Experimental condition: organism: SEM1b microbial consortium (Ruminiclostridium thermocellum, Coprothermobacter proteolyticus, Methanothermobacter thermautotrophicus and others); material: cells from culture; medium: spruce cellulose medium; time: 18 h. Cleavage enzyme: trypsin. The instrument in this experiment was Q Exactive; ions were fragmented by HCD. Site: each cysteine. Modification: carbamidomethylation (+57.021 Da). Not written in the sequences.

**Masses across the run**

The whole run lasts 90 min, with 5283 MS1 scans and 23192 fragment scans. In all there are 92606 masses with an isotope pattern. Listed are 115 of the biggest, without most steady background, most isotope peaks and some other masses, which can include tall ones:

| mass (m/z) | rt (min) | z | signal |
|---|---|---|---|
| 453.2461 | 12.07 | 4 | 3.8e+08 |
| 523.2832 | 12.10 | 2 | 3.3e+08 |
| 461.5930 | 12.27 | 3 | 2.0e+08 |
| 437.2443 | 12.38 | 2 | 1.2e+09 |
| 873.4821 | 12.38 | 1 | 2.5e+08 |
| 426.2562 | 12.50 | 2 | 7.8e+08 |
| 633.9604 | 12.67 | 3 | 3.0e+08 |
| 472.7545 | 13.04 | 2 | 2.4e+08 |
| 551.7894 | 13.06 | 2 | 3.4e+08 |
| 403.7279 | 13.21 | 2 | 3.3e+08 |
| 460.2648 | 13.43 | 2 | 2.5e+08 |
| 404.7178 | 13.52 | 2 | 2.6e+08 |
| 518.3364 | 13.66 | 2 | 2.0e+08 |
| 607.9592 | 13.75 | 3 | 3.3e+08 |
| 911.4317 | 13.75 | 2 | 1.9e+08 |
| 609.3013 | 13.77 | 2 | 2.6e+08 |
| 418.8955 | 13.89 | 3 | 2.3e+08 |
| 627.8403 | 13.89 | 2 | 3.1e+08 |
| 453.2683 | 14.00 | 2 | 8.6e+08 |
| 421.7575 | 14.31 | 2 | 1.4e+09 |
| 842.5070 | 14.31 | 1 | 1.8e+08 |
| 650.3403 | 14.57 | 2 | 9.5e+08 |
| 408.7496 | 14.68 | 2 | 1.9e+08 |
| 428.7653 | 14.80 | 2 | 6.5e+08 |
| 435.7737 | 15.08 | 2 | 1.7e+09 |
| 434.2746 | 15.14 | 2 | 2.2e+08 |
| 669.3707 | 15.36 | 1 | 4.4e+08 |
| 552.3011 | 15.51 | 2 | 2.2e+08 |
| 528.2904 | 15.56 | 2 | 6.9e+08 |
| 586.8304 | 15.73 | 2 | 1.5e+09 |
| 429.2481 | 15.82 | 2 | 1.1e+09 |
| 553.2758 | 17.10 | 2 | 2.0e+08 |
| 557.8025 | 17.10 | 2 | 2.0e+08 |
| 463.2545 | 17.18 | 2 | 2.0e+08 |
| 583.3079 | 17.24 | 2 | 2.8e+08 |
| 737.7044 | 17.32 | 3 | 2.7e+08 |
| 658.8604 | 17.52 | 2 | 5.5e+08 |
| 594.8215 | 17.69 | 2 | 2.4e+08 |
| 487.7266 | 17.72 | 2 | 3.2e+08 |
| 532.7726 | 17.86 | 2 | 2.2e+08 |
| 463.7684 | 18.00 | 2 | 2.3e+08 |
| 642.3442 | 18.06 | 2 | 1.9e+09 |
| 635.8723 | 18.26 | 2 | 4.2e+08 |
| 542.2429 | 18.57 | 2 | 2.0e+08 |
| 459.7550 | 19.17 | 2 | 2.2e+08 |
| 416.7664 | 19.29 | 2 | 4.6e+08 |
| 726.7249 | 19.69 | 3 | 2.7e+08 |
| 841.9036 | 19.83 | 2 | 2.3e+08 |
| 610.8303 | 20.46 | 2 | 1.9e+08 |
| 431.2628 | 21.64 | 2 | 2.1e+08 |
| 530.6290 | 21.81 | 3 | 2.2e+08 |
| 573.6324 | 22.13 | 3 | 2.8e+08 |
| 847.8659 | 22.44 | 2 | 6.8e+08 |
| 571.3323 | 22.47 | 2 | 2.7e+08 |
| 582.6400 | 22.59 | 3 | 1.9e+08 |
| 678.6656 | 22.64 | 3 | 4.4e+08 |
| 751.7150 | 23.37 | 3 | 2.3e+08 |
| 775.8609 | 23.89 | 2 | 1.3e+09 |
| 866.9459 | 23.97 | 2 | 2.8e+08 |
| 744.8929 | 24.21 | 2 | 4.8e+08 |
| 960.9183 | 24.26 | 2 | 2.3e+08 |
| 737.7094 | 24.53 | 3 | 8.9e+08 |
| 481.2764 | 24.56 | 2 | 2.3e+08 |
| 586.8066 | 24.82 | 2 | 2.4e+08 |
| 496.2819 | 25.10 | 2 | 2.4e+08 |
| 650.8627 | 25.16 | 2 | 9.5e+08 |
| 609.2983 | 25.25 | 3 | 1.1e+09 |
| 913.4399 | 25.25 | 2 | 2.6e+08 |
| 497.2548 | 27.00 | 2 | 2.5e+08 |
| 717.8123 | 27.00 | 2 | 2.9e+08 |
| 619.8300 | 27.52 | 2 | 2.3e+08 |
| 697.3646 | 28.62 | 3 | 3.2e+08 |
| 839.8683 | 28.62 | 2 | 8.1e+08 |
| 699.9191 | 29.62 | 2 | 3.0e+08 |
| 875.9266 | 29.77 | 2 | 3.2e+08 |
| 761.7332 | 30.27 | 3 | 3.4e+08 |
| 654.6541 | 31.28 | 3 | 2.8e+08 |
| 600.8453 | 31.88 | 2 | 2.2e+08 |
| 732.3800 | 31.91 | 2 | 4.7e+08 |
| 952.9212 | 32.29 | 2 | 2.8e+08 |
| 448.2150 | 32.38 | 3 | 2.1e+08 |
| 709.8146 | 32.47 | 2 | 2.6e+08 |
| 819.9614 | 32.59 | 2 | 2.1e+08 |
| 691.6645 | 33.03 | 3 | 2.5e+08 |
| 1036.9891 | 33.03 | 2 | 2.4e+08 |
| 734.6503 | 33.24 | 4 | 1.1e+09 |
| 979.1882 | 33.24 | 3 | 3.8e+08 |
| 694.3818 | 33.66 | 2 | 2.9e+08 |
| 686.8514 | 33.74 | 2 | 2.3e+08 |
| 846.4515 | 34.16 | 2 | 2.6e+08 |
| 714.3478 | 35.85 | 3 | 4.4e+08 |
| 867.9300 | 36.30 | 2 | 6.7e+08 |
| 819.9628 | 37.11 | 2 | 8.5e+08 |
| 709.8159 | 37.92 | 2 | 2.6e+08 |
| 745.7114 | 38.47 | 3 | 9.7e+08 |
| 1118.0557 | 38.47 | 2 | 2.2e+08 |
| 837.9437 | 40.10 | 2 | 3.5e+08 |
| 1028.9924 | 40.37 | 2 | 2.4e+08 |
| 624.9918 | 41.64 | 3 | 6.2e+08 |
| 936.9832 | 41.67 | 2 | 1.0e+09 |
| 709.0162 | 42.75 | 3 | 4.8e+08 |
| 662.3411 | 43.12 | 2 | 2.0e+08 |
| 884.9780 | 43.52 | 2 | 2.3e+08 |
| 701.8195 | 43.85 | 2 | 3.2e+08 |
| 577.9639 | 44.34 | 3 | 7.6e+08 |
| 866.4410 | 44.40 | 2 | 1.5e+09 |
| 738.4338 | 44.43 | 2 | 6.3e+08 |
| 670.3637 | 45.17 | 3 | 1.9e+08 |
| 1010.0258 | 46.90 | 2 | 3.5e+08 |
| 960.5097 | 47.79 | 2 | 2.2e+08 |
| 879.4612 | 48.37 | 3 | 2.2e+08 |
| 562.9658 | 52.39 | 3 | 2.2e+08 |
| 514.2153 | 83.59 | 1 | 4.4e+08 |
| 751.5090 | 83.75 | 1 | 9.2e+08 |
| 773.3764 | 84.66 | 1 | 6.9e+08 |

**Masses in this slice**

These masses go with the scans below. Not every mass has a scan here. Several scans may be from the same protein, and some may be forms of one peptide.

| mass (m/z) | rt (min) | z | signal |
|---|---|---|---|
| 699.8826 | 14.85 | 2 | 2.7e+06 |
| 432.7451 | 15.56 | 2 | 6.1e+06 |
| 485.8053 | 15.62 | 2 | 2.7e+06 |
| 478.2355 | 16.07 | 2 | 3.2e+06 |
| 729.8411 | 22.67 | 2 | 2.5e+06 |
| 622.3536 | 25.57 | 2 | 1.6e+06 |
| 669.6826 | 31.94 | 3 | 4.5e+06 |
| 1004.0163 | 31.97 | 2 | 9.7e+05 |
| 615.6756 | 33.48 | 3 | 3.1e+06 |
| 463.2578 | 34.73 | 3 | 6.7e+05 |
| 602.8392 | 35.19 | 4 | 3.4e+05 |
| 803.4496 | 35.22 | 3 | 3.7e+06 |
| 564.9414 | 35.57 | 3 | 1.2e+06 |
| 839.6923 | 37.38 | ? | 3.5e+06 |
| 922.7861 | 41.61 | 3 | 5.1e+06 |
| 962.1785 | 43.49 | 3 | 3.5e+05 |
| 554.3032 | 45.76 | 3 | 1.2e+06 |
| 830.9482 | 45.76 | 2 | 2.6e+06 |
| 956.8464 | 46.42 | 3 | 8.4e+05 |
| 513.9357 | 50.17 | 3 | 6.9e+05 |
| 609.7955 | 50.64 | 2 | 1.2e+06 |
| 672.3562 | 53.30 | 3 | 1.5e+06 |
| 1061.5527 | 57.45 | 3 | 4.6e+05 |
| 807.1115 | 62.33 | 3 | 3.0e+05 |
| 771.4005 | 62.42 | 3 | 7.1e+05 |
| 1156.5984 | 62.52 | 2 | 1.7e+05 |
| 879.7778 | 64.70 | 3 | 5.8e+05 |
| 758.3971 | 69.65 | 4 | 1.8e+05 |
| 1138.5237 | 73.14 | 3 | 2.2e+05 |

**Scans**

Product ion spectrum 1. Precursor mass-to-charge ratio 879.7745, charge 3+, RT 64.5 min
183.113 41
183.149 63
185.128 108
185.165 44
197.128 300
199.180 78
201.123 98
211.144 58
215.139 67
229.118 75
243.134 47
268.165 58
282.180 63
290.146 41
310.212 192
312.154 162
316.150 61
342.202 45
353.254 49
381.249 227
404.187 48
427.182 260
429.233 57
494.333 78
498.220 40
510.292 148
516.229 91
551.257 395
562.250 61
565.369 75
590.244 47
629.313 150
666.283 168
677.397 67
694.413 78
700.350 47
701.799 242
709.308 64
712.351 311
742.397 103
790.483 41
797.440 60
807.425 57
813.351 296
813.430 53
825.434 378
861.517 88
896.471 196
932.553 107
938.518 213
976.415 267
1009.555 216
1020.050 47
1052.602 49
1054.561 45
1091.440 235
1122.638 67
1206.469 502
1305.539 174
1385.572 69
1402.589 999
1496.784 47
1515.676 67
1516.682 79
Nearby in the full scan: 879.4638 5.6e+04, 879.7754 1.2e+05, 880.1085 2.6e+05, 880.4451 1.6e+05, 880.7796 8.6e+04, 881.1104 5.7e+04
Putative IDs:
- ALPVLAESDLIIPVDDYFDFNDR: 0.99
From: Extracellular solute-binding protein family 1 (Cthe_1046, A3DE99, Acetivibrio thermocellus)
Labelled peaks:
- 183.149: int. LP-CO
- 185.128: b2
- 197.128: int. PV
- 201.123: int. DL-CO
- 211.144: int. LP
- 229.118: int. DL
- 282.180: b3
- 290.146: y2
- 310.212: int. LPV
- 312.154: int. PVD
- 316.150: int. SDL
- 342.202: int. DLI
- 353.254: a4
- 381.249: b4
- 404.187: y3
- 427.182: int. PVDD
- 429.233: int. SDLI
- 494.333: b5
- 510.292: int. PVLAE
- 551.257: y4
- 565.369: b6
- 590.244: int. PVDDY
- 666.283: y5
- 694.413: b7
- 701.799: y11²⁺
- 813.351: y6
- 896.471: b9
- 976.415: y7
- 1009.555: b10
- 1091.440: y8
- 1122.638: b11
- 1206.469: y9
- 1305.539: y10
- 1385.572: y11-NH3
- 1402.589: y11
- 1515.676: y12
- 1516.682: y12 M+1

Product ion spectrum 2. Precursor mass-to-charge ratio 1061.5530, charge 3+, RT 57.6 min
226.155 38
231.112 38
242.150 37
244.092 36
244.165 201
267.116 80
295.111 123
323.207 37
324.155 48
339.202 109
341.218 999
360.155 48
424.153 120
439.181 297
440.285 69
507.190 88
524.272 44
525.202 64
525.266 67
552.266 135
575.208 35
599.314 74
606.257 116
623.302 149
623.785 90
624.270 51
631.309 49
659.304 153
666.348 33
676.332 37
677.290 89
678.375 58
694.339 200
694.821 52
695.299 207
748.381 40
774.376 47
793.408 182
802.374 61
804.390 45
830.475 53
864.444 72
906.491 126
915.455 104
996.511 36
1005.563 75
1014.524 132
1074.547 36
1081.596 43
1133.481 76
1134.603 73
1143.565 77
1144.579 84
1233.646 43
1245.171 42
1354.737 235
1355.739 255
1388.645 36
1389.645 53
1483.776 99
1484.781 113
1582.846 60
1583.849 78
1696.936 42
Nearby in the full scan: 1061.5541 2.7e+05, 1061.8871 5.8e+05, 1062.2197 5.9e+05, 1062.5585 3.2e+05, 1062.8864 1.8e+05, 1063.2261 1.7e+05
Putative IDs: not identified

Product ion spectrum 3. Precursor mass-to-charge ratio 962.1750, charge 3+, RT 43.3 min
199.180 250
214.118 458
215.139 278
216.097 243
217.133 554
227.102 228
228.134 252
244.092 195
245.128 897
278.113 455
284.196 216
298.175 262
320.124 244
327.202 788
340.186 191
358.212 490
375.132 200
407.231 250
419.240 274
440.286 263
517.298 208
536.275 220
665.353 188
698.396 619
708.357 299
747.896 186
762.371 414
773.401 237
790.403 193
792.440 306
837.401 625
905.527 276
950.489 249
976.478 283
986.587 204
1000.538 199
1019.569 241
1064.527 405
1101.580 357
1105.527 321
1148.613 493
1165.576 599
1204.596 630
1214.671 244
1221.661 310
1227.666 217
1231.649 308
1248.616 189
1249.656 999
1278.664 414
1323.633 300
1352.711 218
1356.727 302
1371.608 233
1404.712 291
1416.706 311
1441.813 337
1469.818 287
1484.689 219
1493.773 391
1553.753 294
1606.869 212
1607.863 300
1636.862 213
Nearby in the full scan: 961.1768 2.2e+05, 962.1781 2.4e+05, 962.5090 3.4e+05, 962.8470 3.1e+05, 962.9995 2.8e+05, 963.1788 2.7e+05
Putative IDs: unidentified

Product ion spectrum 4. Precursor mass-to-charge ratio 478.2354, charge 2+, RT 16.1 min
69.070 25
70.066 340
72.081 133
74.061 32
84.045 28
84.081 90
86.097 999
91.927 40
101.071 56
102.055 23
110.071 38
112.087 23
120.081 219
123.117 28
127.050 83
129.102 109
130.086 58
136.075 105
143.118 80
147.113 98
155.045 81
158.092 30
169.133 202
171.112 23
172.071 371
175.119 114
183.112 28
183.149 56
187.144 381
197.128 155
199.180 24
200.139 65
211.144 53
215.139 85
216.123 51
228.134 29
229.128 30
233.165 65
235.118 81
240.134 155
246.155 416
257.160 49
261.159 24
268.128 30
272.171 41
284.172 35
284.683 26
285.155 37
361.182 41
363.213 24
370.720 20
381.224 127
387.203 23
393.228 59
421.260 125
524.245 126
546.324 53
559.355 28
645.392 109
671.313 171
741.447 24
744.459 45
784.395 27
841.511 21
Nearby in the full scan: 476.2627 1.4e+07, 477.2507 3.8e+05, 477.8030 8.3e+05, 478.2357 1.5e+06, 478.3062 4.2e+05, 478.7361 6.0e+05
Putative IDs:
- GNIFYDAR: 0.99
From: UDP-glucose 6-dehydrogenase (Cthe_1352, A3DF55, Acetivibrio thermocellus)
Labelled peaks:
- 86.097: L/I immonium
- 112.087: R-NH3 immonium
- 120.081: F immonium
- 136.075: Y immonium
- 155.045: b2-NH3
- 158.092: y1-NH3
- 172.071: b2
- 175.119: y1
- 200.139: int. NI-CO
- 228.134: int. NI
- 229.128: y2-NH3
- 233.165: int. IF-CO
- 246.155: y2
- 257.160: a3
- 261.159: int. IF
- 268.128: b3-NH3
- 285.155: b3
- 361.182: y3
- 524.245: y4
- 671.313: y5
- 784.395: y6

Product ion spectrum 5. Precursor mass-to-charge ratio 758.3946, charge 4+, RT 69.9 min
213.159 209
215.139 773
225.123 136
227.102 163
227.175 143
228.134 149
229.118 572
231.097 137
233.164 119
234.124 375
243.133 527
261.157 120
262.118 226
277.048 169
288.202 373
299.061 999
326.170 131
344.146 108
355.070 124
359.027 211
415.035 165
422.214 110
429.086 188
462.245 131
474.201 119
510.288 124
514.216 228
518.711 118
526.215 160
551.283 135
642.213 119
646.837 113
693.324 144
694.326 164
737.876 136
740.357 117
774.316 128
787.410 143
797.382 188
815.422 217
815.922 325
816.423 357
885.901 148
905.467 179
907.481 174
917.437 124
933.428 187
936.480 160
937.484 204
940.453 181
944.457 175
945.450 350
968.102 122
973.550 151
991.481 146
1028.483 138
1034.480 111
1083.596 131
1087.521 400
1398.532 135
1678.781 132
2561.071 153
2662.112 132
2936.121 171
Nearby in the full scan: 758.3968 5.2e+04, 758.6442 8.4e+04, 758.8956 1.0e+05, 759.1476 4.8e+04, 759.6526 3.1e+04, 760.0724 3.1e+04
Putative IDs: unidentified

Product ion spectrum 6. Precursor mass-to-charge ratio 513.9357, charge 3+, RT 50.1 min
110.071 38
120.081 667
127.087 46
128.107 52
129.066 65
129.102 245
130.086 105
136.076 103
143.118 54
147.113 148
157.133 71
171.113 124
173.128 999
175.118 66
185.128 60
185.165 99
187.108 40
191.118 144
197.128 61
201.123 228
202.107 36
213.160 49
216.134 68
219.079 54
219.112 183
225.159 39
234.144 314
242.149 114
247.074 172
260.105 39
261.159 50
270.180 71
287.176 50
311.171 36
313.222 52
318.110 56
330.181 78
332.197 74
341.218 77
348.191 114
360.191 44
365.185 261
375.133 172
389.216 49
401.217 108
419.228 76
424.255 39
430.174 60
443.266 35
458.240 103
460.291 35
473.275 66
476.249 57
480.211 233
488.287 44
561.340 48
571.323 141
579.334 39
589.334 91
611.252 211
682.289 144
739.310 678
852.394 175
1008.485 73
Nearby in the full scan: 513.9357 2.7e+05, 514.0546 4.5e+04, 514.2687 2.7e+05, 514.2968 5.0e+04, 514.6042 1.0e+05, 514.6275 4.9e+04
Putative IDs: unidentified

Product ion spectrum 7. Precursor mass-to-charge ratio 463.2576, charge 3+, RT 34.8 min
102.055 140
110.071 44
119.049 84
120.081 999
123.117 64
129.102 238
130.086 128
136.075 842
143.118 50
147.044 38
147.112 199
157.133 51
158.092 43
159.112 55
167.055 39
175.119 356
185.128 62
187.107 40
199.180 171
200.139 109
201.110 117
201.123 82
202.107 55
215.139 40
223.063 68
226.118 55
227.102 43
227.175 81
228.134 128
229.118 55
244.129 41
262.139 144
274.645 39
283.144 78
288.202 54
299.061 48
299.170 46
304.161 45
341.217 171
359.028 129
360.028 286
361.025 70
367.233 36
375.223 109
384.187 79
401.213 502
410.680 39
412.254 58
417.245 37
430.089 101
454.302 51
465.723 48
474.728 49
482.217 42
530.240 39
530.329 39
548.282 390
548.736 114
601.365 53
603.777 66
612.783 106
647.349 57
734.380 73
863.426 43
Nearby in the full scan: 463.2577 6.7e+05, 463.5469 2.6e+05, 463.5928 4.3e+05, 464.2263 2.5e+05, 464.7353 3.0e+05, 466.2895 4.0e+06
Putative IDs: no reliable match

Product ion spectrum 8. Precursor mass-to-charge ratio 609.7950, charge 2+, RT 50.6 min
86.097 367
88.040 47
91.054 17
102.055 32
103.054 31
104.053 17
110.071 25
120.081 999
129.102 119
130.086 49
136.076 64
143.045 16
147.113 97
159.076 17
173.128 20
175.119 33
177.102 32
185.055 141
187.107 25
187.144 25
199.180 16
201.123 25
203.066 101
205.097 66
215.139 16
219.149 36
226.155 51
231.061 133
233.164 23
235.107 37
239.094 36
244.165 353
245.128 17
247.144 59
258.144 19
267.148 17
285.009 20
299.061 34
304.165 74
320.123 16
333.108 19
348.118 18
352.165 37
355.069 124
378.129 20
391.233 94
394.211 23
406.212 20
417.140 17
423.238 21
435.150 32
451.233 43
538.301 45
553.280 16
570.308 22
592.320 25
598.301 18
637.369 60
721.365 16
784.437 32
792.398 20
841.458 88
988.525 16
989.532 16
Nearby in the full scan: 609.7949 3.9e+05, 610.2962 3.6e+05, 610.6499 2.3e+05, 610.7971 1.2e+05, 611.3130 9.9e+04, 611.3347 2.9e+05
Putative IDs:
- DDFGFVFFPK: 0.99
From: Extracellular solute-binding protein family 1 (Cthe_1046, A3DE99, Acetivibrio thermocellus)
Labelled peaks:
- 88.040: a1
- 120.081: F immonium
- 129.102: y1-H2O
- 130.086: y1-NH3
- 147.113: y1
- 177.102: int. FG-CO
- 203.066: a2
- 205.097: int. FG
- 219.149: int. FV-CO
- 226.155: y2-H2O
- 231.061: b2
- 244.165: y2
- 245.128: int. FP
- 247.144: int. FV
- 304.165: int. GFV
- 320.123: int. DFG
- 352.165: int. FGF
- 378.129: b3
- 391.233: y3
- 394.211: int. FVF
- 417.140: b4-H2O
- 435.150: b4
- 451.233: int. FGFV
- 538.301: y4
- 637.369: y5
- 784.437: y6
- 841.458: y7
- 988.525: y8
- 989.532: y8 M+1

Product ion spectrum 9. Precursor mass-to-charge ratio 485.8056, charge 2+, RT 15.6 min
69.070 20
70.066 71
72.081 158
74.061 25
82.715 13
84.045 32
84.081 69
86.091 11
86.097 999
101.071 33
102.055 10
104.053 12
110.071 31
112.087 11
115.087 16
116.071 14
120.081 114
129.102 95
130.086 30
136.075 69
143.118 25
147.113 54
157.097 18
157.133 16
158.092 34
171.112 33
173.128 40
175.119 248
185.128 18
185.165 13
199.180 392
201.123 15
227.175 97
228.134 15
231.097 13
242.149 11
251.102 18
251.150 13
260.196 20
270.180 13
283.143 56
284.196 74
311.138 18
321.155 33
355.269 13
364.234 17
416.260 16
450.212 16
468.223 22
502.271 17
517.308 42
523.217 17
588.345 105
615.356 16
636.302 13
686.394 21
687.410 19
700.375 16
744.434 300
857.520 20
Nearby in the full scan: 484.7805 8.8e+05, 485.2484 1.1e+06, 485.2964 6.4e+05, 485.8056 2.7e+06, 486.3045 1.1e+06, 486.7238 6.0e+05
Putative IDs:
- IIGVATAAVR: 0.99
From: Ppx/GppA phosphatase (Cthe_2578, A3DIJ9, Acetivibrio thermocellus)
Labelled peaks:
- 72.081: V immonium
- 74.061: T immonium
- 86.097: L/I immonium
- 112.087: R-NH3 immonium
- 129.102: int. GV-CO
- 143.118: int. IG-CO
- 157.097: int. GV
- 158.092: y1-NH3
- 171.112: int. IG
- 175.119: y1
- 199.180: a2
- 227.175: b2
- 228.134: int. GVA
- 242.149: int. AAV
- 270.180: int. IGV
- 284.196: b3
- 416.260: y4
- 517.308: y5
- 588.345: y6
- 687.410: y7
- 744.434: y8
- 857.520: y9

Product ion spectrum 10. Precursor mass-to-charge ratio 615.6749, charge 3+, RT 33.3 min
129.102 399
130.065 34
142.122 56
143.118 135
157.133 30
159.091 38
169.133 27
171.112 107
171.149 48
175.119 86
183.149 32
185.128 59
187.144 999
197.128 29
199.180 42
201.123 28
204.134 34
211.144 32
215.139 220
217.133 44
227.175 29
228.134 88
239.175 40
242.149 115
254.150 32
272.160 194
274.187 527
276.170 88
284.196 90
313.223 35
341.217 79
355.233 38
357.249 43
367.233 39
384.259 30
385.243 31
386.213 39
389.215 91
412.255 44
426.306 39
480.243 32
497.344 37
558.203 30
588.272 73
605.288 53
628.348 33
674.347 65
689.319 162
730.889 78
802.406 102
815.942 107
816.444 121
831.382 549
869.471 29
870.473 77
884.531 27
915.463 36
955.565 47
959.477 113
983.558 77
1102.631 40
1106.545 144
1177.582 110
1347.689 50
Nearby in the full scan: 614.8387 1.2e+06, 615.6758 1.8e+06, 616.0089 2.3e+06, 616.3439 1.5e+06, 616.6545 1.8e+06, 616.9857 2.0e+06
Putative IDs:
- TIGILGLAFKPETDDVR: 0.99
From: UDP-glucose 6-dehydrogenase (Cthe_1352, A3DF55, Acetivibrio thermocellus)
Labelled peaks:
- 143.118: int. IG-CO
- 157.133: int. LA-CO
- 171.112: int. IG
- 175.119: y1
- 185.128: int. LA
- 187.144: a2
- 197.128: b2-H2O
- 199.180: int. IL-CO
- 215.139: b2
- 227.175: int. IL
- 242.149: int. GLA
- 254.150: b3-H2O
- 272.160: b3
- 274.187: y2
- 276.170: int. FK
- 284.196: int. IGI
- 341.217: int. GILG
- 355.233: int. LGLA
- 357.249: a4
- 367.233: b4-H2O
- 385.243: b4
- 389.215: y3
- 480.243: y8²⁺
- 558.203: int. PETDD
- 605.288: y5
- 674.347: y12²⁺
- 730.889: y13²⁺
- 815.942: y15²⁺
- 816.444: y15²⁺ M+1
- 831.382: y7
- 959.477: y8
- 1106.545: y9
- 1177.582: y10
- 1347.689: y12

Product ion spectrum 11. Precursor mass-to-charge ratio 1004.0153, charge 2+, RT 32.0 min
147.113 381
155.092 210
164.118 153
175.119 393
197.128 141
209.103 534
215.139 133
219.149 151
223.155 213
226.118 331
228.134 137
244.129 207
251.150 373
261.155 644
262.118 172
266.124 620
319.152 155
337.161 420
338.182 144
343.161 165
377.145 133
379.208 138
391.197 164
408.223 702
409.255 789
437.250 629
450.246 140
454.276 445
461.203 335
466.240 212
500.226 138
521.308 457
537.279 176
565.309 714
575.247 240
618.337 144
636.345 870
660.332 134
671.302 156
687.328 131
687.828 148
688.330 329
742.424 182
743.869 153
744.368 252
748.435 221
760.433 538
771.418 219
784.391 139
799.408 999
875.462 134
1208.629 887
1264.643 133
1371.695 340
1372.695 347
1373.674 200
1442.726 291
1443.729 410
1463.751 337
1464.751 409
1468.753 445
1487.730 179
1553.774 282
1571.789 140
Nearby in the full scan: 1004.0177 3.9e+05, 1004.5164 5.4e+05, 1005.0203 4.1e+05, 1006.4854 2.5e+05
Putative IDs:
- VSLHQAYPTFDNLLFNK: 0.90
From: Extracellular solute-binding protein family 1 (Cthe_1046, A3DE99, Acetivibrio thermocellus)
Labelled peaks:
- 147.113: y1
- 223.155: int. LH-CO
- 228.134: int. NL
- 244.129: y2-NH3
- 251.150: int. LH
- 261.155: y2
- 262.118: int. FN
- 266.124: int. HQ
- 337.161: int. HQA
- 338.182: int. SLH
- 343.161: int. DNL
- 377.145: int. FDN
- 379.208: int. LHQ
- 391.197: y3-NH3
- 408.223: y3
- 409.255: a4
- 437.250: b4
- 450.246: int. LHQA
- 461.203: int. PTFD
- 466.240: int. SLHQ
- 500.226: int. HQAY
- 521.308: y4
- 565.309: b5
- 575.247: int. PTFDN
- 618.337: b6-H2O
- 636.345: b6
- 687.328: b12²⁺
- 687.828: b12²⁺ M+1
- 688.330: int. PTFDNL
- 743.869: b13²⁺
- 744.368: b13²⁺ M+1
- 748.435: y6
- 771.418: a7
- 799.408: b7
- 1208.629: y10
- 1371.695: y11
- 1372.695: y11 M+1
- 1442.726: y12
- 1443.729: y12 M+1
- 1553.774: y13-NH3

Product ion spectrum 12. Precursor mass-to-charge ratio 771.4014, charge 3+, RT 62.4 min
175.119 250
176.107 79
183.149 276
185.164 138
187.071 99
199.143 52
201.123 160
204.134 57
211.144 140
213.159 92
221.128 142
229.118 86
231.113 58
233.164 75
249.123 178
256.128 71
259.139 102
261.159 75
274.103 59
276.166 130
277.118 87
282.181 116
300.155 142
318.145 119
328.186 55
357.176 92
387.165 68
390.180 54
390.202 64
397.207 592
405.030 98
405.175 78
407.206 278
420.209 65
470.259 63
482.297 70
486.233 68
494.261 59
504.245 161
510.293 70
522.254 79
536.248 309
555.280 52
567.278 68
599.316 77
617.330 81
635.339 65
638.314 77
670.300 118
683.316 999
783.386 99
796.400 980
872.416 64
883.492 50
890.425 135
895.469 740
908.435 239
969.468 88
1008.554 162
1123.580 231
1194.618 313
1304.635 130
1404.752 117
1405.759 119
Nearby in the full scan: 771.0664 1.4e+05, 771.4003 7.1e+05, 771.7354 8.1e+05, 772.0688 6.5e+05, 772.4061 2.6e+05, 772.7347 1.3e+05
Putative IDs:
- FTSSVLSGEPIADIVLFEMTR: 0.99
From: Extracellular solute-binding protein family 1 (Cthe_1046, A3DE99, Acetivibrio thermocellus)
Labelled peaks:
- 175.119: y1
- 183.149: int. PI-CO
- 185.164: int. VL-CO
- 187.071: int. GE
- 201.123: int. LS
- 211.144: int. PI
- 213.159: int. VL
- 221.128: a2
- 229.118: int. DI
- 231.113: b2-H2O
- 233.164: int. LF-CO
- 249.123: b2
- 259.139: y2-NH3
- 261.159: int. LF
- 274.103: int. SGE
- 276.166: y2
- 277.118: int. FE
- 282.181: int. PIA
- 300.155: int. IAD
- 318.145: b3-H2O
- 328.186: int. DIV
- 390.180: y3-NH3
- 390.202: int. LFE
- 397.207: int. GEPI
- 405.175: b4-H2O
- 407.206: y3
- 494.261: a5
- 504.245: b5-H2O
- 510.293: int. PIADI
- 522.254: b5
- 536.248: y4
- 617.330: b6-H2O
- 635.339: b6
- 683.316: y5
- 796.400: y6
- 890.425: b9-H2O
- 895.469: y7
- 908.435: b9
- 1008.554: y8
- 1123.580: y9
- 1194.618: y10
- 1304.635: b13
- 1404.752: y12
- 1405.759: y12 M+1

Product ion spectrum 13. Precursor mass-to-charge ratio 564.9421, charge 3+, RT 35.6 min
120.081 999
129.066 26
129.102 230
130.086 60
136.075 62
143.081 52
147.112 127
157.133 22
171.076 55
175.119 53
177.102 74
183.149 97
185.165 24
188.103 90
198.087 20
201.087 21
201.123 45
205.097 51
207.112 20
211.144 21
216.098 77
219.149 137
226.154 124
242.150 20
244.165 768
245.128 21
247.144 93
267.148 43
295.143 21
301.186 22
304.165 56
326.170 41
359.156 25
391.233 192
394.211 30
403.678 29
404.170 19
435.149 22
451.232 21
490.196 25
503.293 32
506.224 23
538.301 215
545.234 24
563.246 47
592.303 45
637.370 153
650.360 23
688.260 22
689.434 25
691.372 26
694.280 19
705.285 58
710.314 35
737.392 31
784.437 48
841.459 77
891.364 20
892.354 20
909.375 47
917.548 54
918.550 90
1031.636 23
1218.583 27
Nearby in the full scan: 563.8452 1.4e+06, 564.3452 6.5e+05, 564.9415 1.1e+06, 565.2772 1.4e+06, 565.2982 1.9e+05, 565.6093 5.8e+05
Against scan 8, the neutral mass is about 474.23 Da heavier. Shared peaks include that scan's y1, y2, y3, y4, y5, y6 and y7. Shifted by that mass: scan 8's b2 to 705.285 (b6 here), b4 to 909.375 (b8 here).
Putative IDs:
- NTMKDDFGFVFFPK: 0.99
From: Extracellular solute-binding protein family 1 (Cthe_1046, A3DE99, Acetivibrio thermocellus)
Labelled peaks:
- 120.081: F immonium
- 129.102: y1-H2O
- 130.086: y1-NH3
- 147.112: y1
- 177.102: int. FG-CO
- 188.103: a2
- 198.087: b2-H2O
- 205.097: int. FG
- 216.098: b2
- 219.149: int. FV-CO
- 226.154: y2-H2O
- 244.165: y2
- 245.128: int. FP
- 247.144: int. FV
- 267.148: int. FF-CO
- 295.143: int. FF
- 304.165: int. GFV
- 359.156: int. KDD
- 391.233: y3
- 394.211: int. FVF
- 435.149: int. DDFG
- 451.232: int. FGFV
- 490.196: int. MKDD
- 506.224: int. KDDF
- 538.301: y4
- 637.370: y5
- 688.260: b6-NH3
- 705.285: b6
- 784.437: y6
- 841.459: y7
- 891.364: b8-H2O
- 892.354: b8-NH3
- 909.375: b8
- 1218.583: y10

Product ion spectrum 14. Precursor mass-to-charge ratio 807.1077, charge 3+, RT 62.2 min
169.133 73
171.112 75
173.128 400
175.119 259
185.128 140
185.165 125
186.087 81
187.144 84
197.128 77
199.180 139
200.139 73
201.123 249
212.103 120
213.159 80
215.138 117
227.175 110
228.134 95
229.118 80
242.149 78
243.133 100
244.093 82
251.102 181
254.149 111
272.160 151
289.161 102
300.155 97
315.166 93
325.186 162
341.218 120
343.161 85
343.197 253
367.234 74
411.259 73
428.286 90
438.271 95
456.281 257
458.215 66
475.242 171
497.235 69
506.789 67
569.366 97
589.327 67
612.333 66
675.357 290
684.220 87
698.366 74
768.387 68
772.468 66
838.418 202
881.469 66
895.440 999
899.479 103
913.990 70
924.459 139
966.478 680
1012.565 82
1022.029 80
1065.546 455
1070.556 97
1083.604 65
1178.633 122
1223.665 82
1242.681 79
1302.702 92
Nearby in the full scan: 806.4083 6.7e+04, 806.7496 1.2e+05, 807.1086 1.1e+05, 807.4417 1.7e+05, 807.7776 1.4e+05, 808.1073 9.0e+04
Putative IDs:
- IASAILTGN(+0.98)GIASAIVAGYSLWNR: 0.95
From: YD repeat-containing protein (Cthe_1373, A3DF76, Acetivibrio thermocellus)
Labelled peaks:
- 171.112: int. GI
- 173.128: int. SL-CO
- 175.119: y1
- 185.128: b2
- 185.165: int. IV-CO
- 187.144: int. LT-CO
- 197.128: int. LT-H2O
- 199.180: int. IL-CO
- 201.123: int. SL
- 213.159: int. IV
- 215.138: int. LT
- 227.175: int. IL
- 228.134: int. VAG
- 242.149: int. GIA
- 251.102: int. YS
- 254.149: b3-H2O
- 272.160: b3
- 289.161: y2
- 325.186: b4-H2O
- 341.218: int. IVAG
- 343.161: int. GN(+0.98)GI
- 343.197: b4
- 428.286: a5
- 438.271: b5-H2O
- 456.281: b5
- 458.215: y3-NH3
- 475.242: y3
- 569.366: b6
- 675.357: y5
- 838.418: y6
- 881.469: b10-H2O
- 895.440: y7
- 899.479: b10
- 966.478: y8
- 1012.565: b11
- 1065.546: y9
- 1083.604: b12
- 1178.633: y10
- 1223.665: b14-H2O

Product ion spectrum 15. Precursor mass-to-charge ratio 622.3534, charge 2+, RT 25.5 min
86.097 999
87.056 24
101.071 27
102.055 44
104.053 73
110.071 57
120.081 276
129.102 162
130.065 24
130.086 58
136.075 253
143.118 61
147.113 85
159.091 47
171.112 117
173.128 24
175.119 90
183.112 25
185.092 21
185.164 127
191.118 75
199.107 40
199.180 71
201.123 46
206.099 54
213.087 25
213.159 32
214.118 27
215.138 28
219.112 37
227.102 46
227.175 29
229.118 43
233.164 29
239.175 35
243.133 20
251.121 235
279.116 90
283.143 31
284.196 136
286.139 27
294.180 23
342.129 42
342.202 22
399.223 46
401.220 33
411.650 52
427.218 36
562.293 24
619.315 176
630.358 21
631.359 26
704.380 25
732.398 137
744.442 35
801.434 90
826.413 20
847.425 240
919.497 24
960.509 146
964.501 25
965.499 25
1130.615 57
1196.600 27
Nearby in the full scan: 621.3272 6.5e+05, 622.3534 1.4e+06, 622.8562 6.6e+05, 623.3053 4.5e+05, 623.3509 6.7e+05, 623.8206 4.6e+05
Putative IDs:
- IGIIDLGSNSVR: 0.99
From: Ppx/GppA phosphatase (Cthe_2578, A3DIJ9, Acetivibrio thermocellus)
Labelled peaks:
- 86.097: L/I immonium
- 87.056: N immonium
- 143.118: a2
- 171.112: b2
- 175.119: y1
- 199.180: int. II-CO
- 201.123: int. ID-CO
- 227.175: int. II
- 229.118: int. ID
- 284.196: b3
- 286.139: int. DLG
- 342.202: int. IID
- 399.223: int. GIID
- 562.293: y5
- 619.315: y6
- 732.398: y7
- 847.425: y8
- 960.509: y9
- 1130.615: y11

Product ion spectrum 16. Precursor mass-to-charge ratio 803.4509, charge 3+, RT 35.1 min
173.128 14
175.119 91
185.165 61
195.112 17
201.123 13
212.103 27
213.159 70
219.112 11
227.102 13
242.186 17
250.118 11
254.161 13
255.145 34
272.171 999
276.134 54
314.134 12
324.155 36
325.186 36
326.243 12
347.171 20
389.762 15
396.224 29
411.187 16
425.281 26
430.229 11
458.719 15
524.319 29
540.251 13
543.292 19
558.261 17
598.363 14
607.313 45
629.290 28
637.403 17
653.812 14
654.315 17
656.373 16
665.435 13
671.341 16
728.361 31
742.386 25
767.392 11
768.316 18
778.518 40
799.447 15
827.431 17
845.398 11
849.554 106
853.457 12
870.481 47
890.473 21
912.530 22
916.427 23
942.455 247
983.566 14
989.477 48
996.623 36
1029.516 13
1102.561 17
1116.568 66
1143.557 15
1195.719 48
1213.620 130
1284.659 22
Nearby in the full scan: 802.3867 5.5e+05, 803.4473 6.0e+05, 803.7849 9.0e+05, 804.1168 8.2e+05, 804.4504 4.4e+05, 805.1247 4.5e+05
Putative IDs:
- VLIKPNLAFQAPPESFAVVDPR: 0.99
From: DUF362 domain-containing protein (Anamo_0102, I4BU17, Acetomicrobium mobile)
Labelled peaks:
- 175.119: y1
- 185.165: a2
- 195.112: int. PP
- 212.103: int. PN
- 213.159: b2
- 219.112: int. AF
- 227.102: int. PE
- 242.186: int. IK
- 254.161: y2-H2O
- 255.145: y2-NH3
- 272.171: y2
- 276.134: int. FQ
- 314.134: int. PES
- 324.155: int. PPE
- 325.186: int. PNL
- 326.243: b3
- 347.171: int. AFQ
- 389.762: b7²⁺
- 396.224: int. PNLA
- 411.187: int. PPES
- 425.281: b8²⁺
- 543.292: int. PNLAF
- 598.363: b11²⁺
- 607.313: y11²⁺
- 629.290: int. PPESFA
- 656.373: y6
- 665.435: b6
- 778.518: b7
- 849.554: b8
- 890.473: y8
- 996.623: b9
- 1116.568: y10
- 1195.719: b11
- 1213.620: y11
- 1284.659: y12

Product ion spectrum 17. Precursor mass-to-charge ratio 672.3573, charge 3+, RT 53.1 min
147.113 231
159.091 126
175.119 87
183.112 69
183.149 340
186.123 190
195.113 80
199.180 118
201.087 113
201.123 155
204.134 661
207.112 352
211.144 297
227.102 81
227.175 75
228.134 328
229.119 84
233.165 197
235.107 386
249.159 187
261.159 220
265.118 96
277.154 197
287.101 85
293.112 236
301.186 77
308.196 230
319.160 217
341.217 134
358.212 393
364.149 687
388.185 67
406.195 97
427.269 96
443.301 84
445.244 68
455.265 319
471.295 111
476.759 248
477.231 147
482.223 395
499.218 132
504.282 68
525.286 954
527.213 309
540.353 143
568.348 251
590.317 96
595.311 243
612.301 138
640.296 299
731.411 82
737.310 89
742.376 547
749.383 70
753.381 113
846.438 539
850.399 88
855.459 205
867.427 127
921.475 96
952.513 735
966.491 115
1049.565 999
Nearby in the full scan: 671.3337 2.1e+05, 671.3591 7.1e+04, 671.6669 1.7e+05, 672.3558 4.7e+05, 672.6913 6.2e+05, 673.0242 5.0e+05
Putative IDs: no confident match

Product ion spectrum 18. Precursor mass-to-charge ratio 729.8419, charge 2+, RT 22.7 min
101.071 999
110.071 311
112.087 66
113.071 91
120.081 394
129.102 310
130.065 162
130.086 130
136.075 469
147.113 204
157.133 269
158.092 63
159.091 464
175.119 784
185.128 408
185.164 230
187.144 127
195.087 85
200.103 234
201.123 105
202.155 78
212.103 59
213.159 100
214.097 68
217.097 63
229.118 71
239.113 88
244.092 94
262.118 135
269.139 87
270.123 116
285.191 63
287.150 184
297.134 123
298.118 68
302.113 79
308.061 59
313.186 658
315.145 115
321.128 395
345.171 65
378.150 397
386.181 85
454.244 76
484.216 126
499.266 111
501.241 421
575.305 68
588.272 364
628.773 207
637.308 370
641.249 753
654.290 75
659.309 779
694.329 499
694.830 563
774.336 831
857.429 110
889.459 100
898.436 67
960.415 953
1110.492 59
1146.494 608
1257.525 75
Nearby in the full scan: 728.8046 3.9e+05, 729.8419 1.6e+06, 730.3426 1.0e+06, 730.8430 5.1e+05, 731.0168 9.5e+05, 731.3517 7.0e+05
Putative IDs:
- IAQWWDASPNDR: 0.99
From: Extracellular solute-binding protein family 1 (Cthe_1046, A3DE99, Acetivibrio thermocellus)
Labelled peaks:
- 101.071: Q immonium
- 112.087: R-NH3 immonium
- 157.133: a2
- 158.092: y1-NH3
- 159.091: W immonium
- 175.119: y1
- 185.128: b2
- 200.103: int. AQ
- 212.103: int. PN
- 285.191: a3
- 287.150: int. QW-CO
- 302.113: int. WD
- 313.186: b3
- 315.145: int. QW
- 386.181: y3-H2O
- 484.216: y4-NH3
- 499.266: b4
- 501.241: y4
- 588.272: y5
- 628.773: y10-H2O²⁺
- 659.309: y6
- 774.336: y7
- 960.415: y8
- 1146.494: y9
- 1257.525: y10-NH3

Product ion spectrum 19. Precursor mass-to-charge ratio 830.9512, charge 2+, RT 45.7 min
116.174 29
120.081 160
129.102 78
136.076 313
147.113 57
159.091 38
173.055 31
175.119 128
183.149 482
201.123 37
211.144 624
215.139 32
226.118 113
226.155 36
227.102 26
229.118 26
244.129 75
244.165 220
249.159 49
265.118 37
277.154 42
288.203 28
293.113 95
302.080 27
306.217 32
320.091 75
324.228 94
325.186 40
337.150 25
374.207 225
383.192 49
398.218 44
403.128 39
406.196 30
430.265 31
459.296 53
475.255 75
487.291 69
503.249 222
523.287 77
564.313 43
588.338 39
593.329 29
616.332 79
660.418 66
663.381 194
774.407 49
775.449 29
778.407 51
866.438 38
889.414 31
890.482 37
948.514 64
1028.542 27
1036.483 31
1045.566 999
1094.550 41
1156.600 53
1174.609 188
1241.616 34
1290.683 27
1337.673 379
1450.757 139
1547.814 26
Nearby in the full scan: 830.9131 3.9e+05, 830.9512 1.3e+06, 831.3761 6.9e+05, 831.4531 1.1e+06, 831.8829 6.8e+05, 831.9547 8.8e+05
Putative IDs:
- IPIYEPGLDVFLER: 0.99
From: UDP-glucose 6-dehydrogenase (Cthe_1352, A3DF55, Acetivibrio thermocellus)
Labelled peaks:
- 120.081: F immonium
- 136.076: Y immonium
- 175.119: y1
- 183.149: a2
- 201.123: int. LD-CO
- 211.144: b2
- 227.102: int. EP
- 229.118: int. LD
- 249.159: int. IY-CO
- 265.118: int. YE-CO
- 277.154: int. IY
- 293.113: int. YE
- 306.217: b3-H2O
- 324.228: b3
- 374.207: int. PIY
- 383.192: int. PGLD
- 406.196: int. IYE
- 459.296: a4
- 475.255: int. LDVF
- 487.291: b4
- 503.249: int. PIYE
- 523.287: y9²⁺
- 564.313: y4
- 588.338: a5
- 616.332: b5
- 663.381: y5
- 774.407: y13²⁺
- 778.407: y6
- 948.514: y8
- 1028.542: y9-NH3
- 1045.566: y9
- 1156.600: y10-H2O
- 1174.609: y10
- 1337.673: y11
- 1450.757: y12
- 1547.814: y13

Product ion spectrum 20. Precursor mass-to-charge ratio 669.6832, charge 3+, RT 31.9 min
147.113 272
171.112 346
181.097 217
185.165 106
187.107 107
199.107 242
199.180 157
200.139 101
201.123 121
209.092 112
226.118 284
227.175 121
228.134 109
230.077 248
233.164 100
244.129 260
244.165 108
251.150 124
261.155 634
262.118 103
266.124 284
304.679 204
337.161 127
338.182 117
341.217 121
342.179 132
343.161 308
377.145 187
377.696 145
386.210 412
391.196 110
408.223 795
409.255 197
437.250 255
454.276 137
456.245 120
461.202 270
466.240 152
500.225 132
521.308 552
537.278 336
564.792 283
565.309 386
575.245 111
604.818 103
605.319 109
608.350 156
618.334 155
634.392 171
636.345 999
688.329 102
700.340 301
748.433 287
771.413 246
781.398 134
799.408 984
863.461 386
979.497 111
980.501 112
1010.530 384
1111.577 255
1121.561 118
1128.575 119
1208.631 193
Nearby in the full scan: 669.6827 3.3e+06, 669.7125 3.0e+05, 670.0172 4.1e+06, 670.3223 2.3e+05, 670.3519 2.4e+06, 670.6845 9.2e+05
Same neutral mass as scan 11, at another charge and at about the same time. Shared peaks include that scan's b6, b7, y1, y2, y3, y4, y6 and y10.
Putative IDs:
- VSLHQAYPTFDNLLFNK: 0.99
From: Extracellular solute-binding protein family 1 (Cthe_1046, A3DE99, Acetivibrio thermocellus)
Labelled peaks:
- 147.113: y1
- 171.112: int. PT-CO
- 181.097: int. PT-H2O
- 187.107: b2
- 199.107: int. PT
- 199.180: int. LL-CO
- 200.139: int. NL-CO
- 201.123: int. SL
- 227.175: int. LL
- 228.134: int. NL
- 230.077: int. DN
- 244.129: y2-NH3
- 251.150: int. LH
- 261.155: y2
- 262.118: int. FN
- 266.124: int. HQ
- 337.161: int. HQA
- 338.182: int. SLH
- 341.217: int. NLL
- 343.161: int. DNL
- 377.145: int. FDN
- 391.196: y3-NH3
- 408.223: y3
- 409.255: a4
- 437.250: b4
- 456.245: int. DNLL
- 461.202: int. PTFD
- 466.240: int. SLHQ
- 500.225: int. HQAY
- 521.308: y4
- 565.309: b5
- 575.245: int. PTFDN
- 604.818: y10²⁺
- 605.319: y10²⁺ M+1
- 608.350: a6
- 618.334: b6-H2O
- 634.392: y5
- 636.345: b6
- 688.329: int. PTFDNL
- 748.433: y6
- 771.413: a7
- 781.398: b7-H2O
- 799.408: b7
- 863.461: y7
- 979.497: b9-H2O
- 980.501: b9-H2O M+1
- 1010.530: y8
- 1111.577: y9
- 1208.631: y10

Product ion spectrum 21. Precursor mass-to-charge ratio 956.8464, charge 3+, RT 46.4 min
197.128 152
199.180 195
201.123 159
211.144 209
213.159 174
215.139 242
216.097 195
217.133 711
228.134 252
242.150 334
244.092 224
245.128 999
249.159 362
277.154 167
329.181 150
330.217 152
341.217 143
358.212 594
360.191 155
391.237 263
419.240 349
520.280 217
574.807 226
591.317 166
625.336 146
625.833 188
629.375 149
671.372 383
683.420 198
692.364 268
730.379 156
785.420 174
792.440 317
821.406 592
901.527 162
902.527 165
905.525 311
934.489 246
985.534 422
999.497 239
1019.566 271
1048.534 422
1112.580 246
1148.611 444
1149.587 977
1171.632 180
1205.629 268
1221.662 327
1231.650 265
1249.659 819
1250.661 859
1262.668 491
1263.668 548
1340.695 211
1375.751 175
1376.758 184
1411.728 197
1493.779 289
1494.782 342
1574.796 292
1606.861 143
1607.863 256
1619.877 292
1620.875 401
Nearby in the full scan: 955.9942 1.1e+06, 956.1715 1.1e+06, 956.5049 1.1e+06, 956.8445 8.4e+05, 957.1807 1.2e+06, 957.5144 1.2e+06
Putative IDs: no peptide assigned

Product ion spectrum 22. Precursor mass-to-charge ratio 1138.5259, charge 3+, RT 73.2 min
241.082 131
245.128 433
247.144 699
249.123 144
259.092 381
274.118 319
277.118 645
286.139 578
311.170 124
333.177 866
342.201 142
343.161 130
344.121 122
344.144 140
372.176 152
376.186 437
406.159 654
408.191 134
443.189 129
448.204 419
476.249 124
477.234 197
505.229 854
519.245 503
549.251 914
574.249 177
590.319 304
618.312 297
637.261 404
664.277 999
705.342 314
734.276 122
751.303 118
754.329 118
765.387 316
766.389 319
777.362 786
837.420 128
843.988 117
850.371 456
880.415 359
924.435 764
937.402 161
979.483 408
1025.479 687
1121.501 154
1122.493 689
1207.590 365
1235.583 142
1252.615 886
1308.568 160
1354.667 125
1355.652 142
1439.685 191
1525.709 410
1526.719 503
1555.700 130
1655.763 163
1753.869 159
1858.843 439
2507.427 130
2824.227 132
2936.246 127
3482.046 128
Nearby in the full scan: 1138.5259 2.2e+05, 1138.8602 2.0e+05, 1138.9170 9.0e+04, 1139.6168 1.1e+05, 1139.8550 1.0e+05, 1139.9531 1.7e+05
Putative IDs:
- VFEEISPFYNDNVGFESWINTFLDTDGEK selected as M+1: 0.85
- VFEEISPFYN(+0.98)DNVGFESWINTFLDTDGEK: 0.10
- VFEEISPFYNDN(+0.98)VGFESWINTFLDTDGEK: 0.05
A deamidated peptide is hard to tell from a heavier isotope of the unmodified one.
From: Extracellular solute-binding protein family 1 (Cthe_1046, A3DE99, Acetivibrio thermocellus)
Labelled peaks, taking the likeliest candidate:
- 241.082: int. EE-H2O
- 245.128: int. PF
- 247.144: b2
- 249.123: int. TF
- 259.092: int. EE
- 274.118: int. SW
- 277.118: int. FE
- 333.177: y3
- 344.121: int. NDN
- 372.176: int. EEI
- 376.186: b3
- 406.159: int. FEE
- 408.191: int. PFY
- 443.189: int. NDNV
- 448.204: y4
- 476.249: int. INTF
- 477.234: a4
- 505.229: b4
- 519.245: int. FEEI
- 549.251: y5
- 590.319: a5
- 618.312: b5
- 637.261: int. PFYND
- 664.277: y6
- 705.342: b6
- 751.303: int. PFYNDN
- 777.362: y7
- 924.435: y8
- 1025.479: y9
- 1121.501: y10-H2O
- 1122.493: y10-NH3
- 1235.583: y11-NH3
- 1252.615: y11
- 1525.709: y13
- 1526.719: y13 M+1
- 1858.843: y16

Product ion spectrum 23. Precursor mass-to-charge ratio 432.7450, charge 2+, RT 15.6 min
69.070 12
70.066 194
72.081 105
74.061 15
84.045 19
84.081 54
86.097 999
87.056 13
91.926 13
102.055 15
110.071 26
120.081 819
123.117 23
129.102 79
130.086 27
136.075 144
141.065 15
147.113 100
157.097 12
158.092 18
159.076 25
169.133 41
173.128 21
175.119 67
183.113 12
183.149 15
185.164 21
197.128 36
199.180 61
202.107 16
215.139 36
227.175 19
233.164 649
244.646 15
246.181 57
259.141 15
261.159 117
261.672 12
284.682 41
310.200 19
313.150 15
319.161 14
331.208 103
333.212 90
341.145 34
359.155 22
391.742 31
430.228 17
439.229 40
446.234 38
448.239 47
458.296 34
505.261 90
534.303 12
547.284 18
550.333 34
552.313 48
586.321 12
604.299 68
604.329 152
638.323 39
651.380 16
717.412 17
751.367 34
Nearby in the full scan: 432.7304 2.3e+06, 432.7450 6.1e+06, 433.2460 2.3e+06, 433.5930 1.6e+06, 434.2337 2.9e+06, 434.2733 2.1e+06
Putative IDs: unknown

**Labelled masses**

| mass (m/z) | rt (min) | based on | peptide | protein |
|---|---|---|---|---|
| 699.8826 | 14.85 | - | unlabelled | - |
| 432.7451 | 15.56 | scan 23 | unlabelled | - |
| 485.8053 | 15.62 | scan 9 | IIGVATAAVR | Ppx/GppA phosphatase (A3DIJ9) |
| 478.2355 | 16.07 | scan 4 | GNIFYDAR | UDP-glucose 6-dehydrogenase (A3DF55) |
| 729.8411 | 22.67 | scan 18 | IAQWWDASPNDR | Extracellular solute-binding protein family 1 (A3DE99) |
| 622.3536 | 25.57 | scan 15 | IGIIDLGSNSVR | Ppx/GppA phosphatase (A3DIJ9) |
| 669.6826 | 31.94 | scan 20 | VSLHQAYPTFDNLLFNK | Extracellular solute-binding protein family 1 (A3DE99) |
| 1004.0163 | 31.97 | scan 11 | VSLHQAYPTFDNLLFNK | Extracellular solute-binding protein family 1 (A3DE99) |
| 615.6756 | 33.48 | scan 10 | TIGILGLAFKPETDDVR | UDP-glucose 6-dehydrogenase (A3DF55) |
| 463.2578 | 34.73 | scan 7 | unlabelled | - |
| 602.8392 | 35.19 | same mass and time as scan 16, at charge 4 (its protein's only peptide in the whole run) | VLIKPNLAFQAPPESFAVVDPR | DUF362 domain-containing protein (I4BU17) (rests on one peptide) |
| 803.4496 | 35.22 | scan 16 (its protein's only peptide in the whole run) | VLIKPNLAFQAPPESFAVVDPR | DUF362 domain-containing protein (I4BU17) (rests on one peptide) |
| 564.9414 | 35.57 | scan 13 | NTMKDDFGFVFFPK | Extracellular solute-binding protein family 1 (A3DE99) |
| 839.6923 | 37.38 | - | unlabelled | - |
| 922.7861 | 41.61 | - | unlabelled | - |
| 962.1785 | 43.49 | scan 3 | unlabelled | - |
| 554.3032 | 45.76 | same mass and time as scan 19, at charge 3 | IPIYEPGLDVFLER | UDP-glucose 6-dehydrogenase (A3DF55) |
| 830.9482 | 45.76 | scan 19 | IPIYEPGLDVFLER | UDP-glucose 6-dehydrogenase (A3DF55) |
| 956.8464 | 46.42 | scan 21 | unlabelled | - |
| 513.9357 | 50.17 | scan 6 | unlabelled | - |
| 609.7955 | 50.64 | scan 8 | DDFGFVFFPK | Extracellular solute-binding protein family 1 (A3DE99) |
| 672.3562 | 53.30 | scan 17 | unlabelled | - |
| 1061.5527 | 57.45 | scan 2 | unlabelled | - |
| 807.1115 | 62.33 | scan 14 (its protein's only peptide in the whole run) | IASAILTGN(+0.98)GIASAIVAGYSLWNR | YD repeat-containing protein (A3DF76) (rests on one peptide) |
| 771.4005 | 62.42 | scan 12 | FTSSVLSGEPIADIVLFEMTR | Extracellular solute-binding protein family 1 (A3DE99) |
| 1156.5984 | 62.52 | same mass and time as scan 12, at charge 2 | FTSSVLSGEPIADIVLFEMTR | Extracellular solute-binding protein family 1 (A3DE99) |
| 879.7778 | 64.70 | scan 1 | ALPVLAESDLIIPVDDYFDFNDR | Extracellular solute-binding protein family 1 (A3DE99) |
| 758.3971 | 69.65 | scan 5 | unlabelled | - |
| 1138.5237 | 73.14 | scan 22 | VFEEISPFYNDNVGFESWINTFLDTDGEK selected as M+1 | Extracellular solute-binding protein family 1 (A3DE99) |

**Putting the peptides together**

- Scans 1, 8, 11, 12, 13, 18, 20 and 22: 7 peptides of Extracellular solute-binding protein family 1 (Cthe_1046, A3DE99, Acetivibrio thermocellus). These scans cover residues 56-67, 98-141, 311-324, 357-385 and 397-413 of its 446 residues.
- Scans 4, 10 and 19: 3 peptides of UDP-glucose 6-dehydrogenase (Cthe_1352, A3DF55, Acetivibrio thermocellus). These scans cover residues 48-61, 321-337 and 416-423 of its 443 residues.
- Scans 9 and 15: 2 peptides of Ppx/GppA phosphatase (Cthe_2578, A3DIJ9, Acetivibrio thermocellus). These scans cover residues 5-16 and 79-88 of its 506 residues.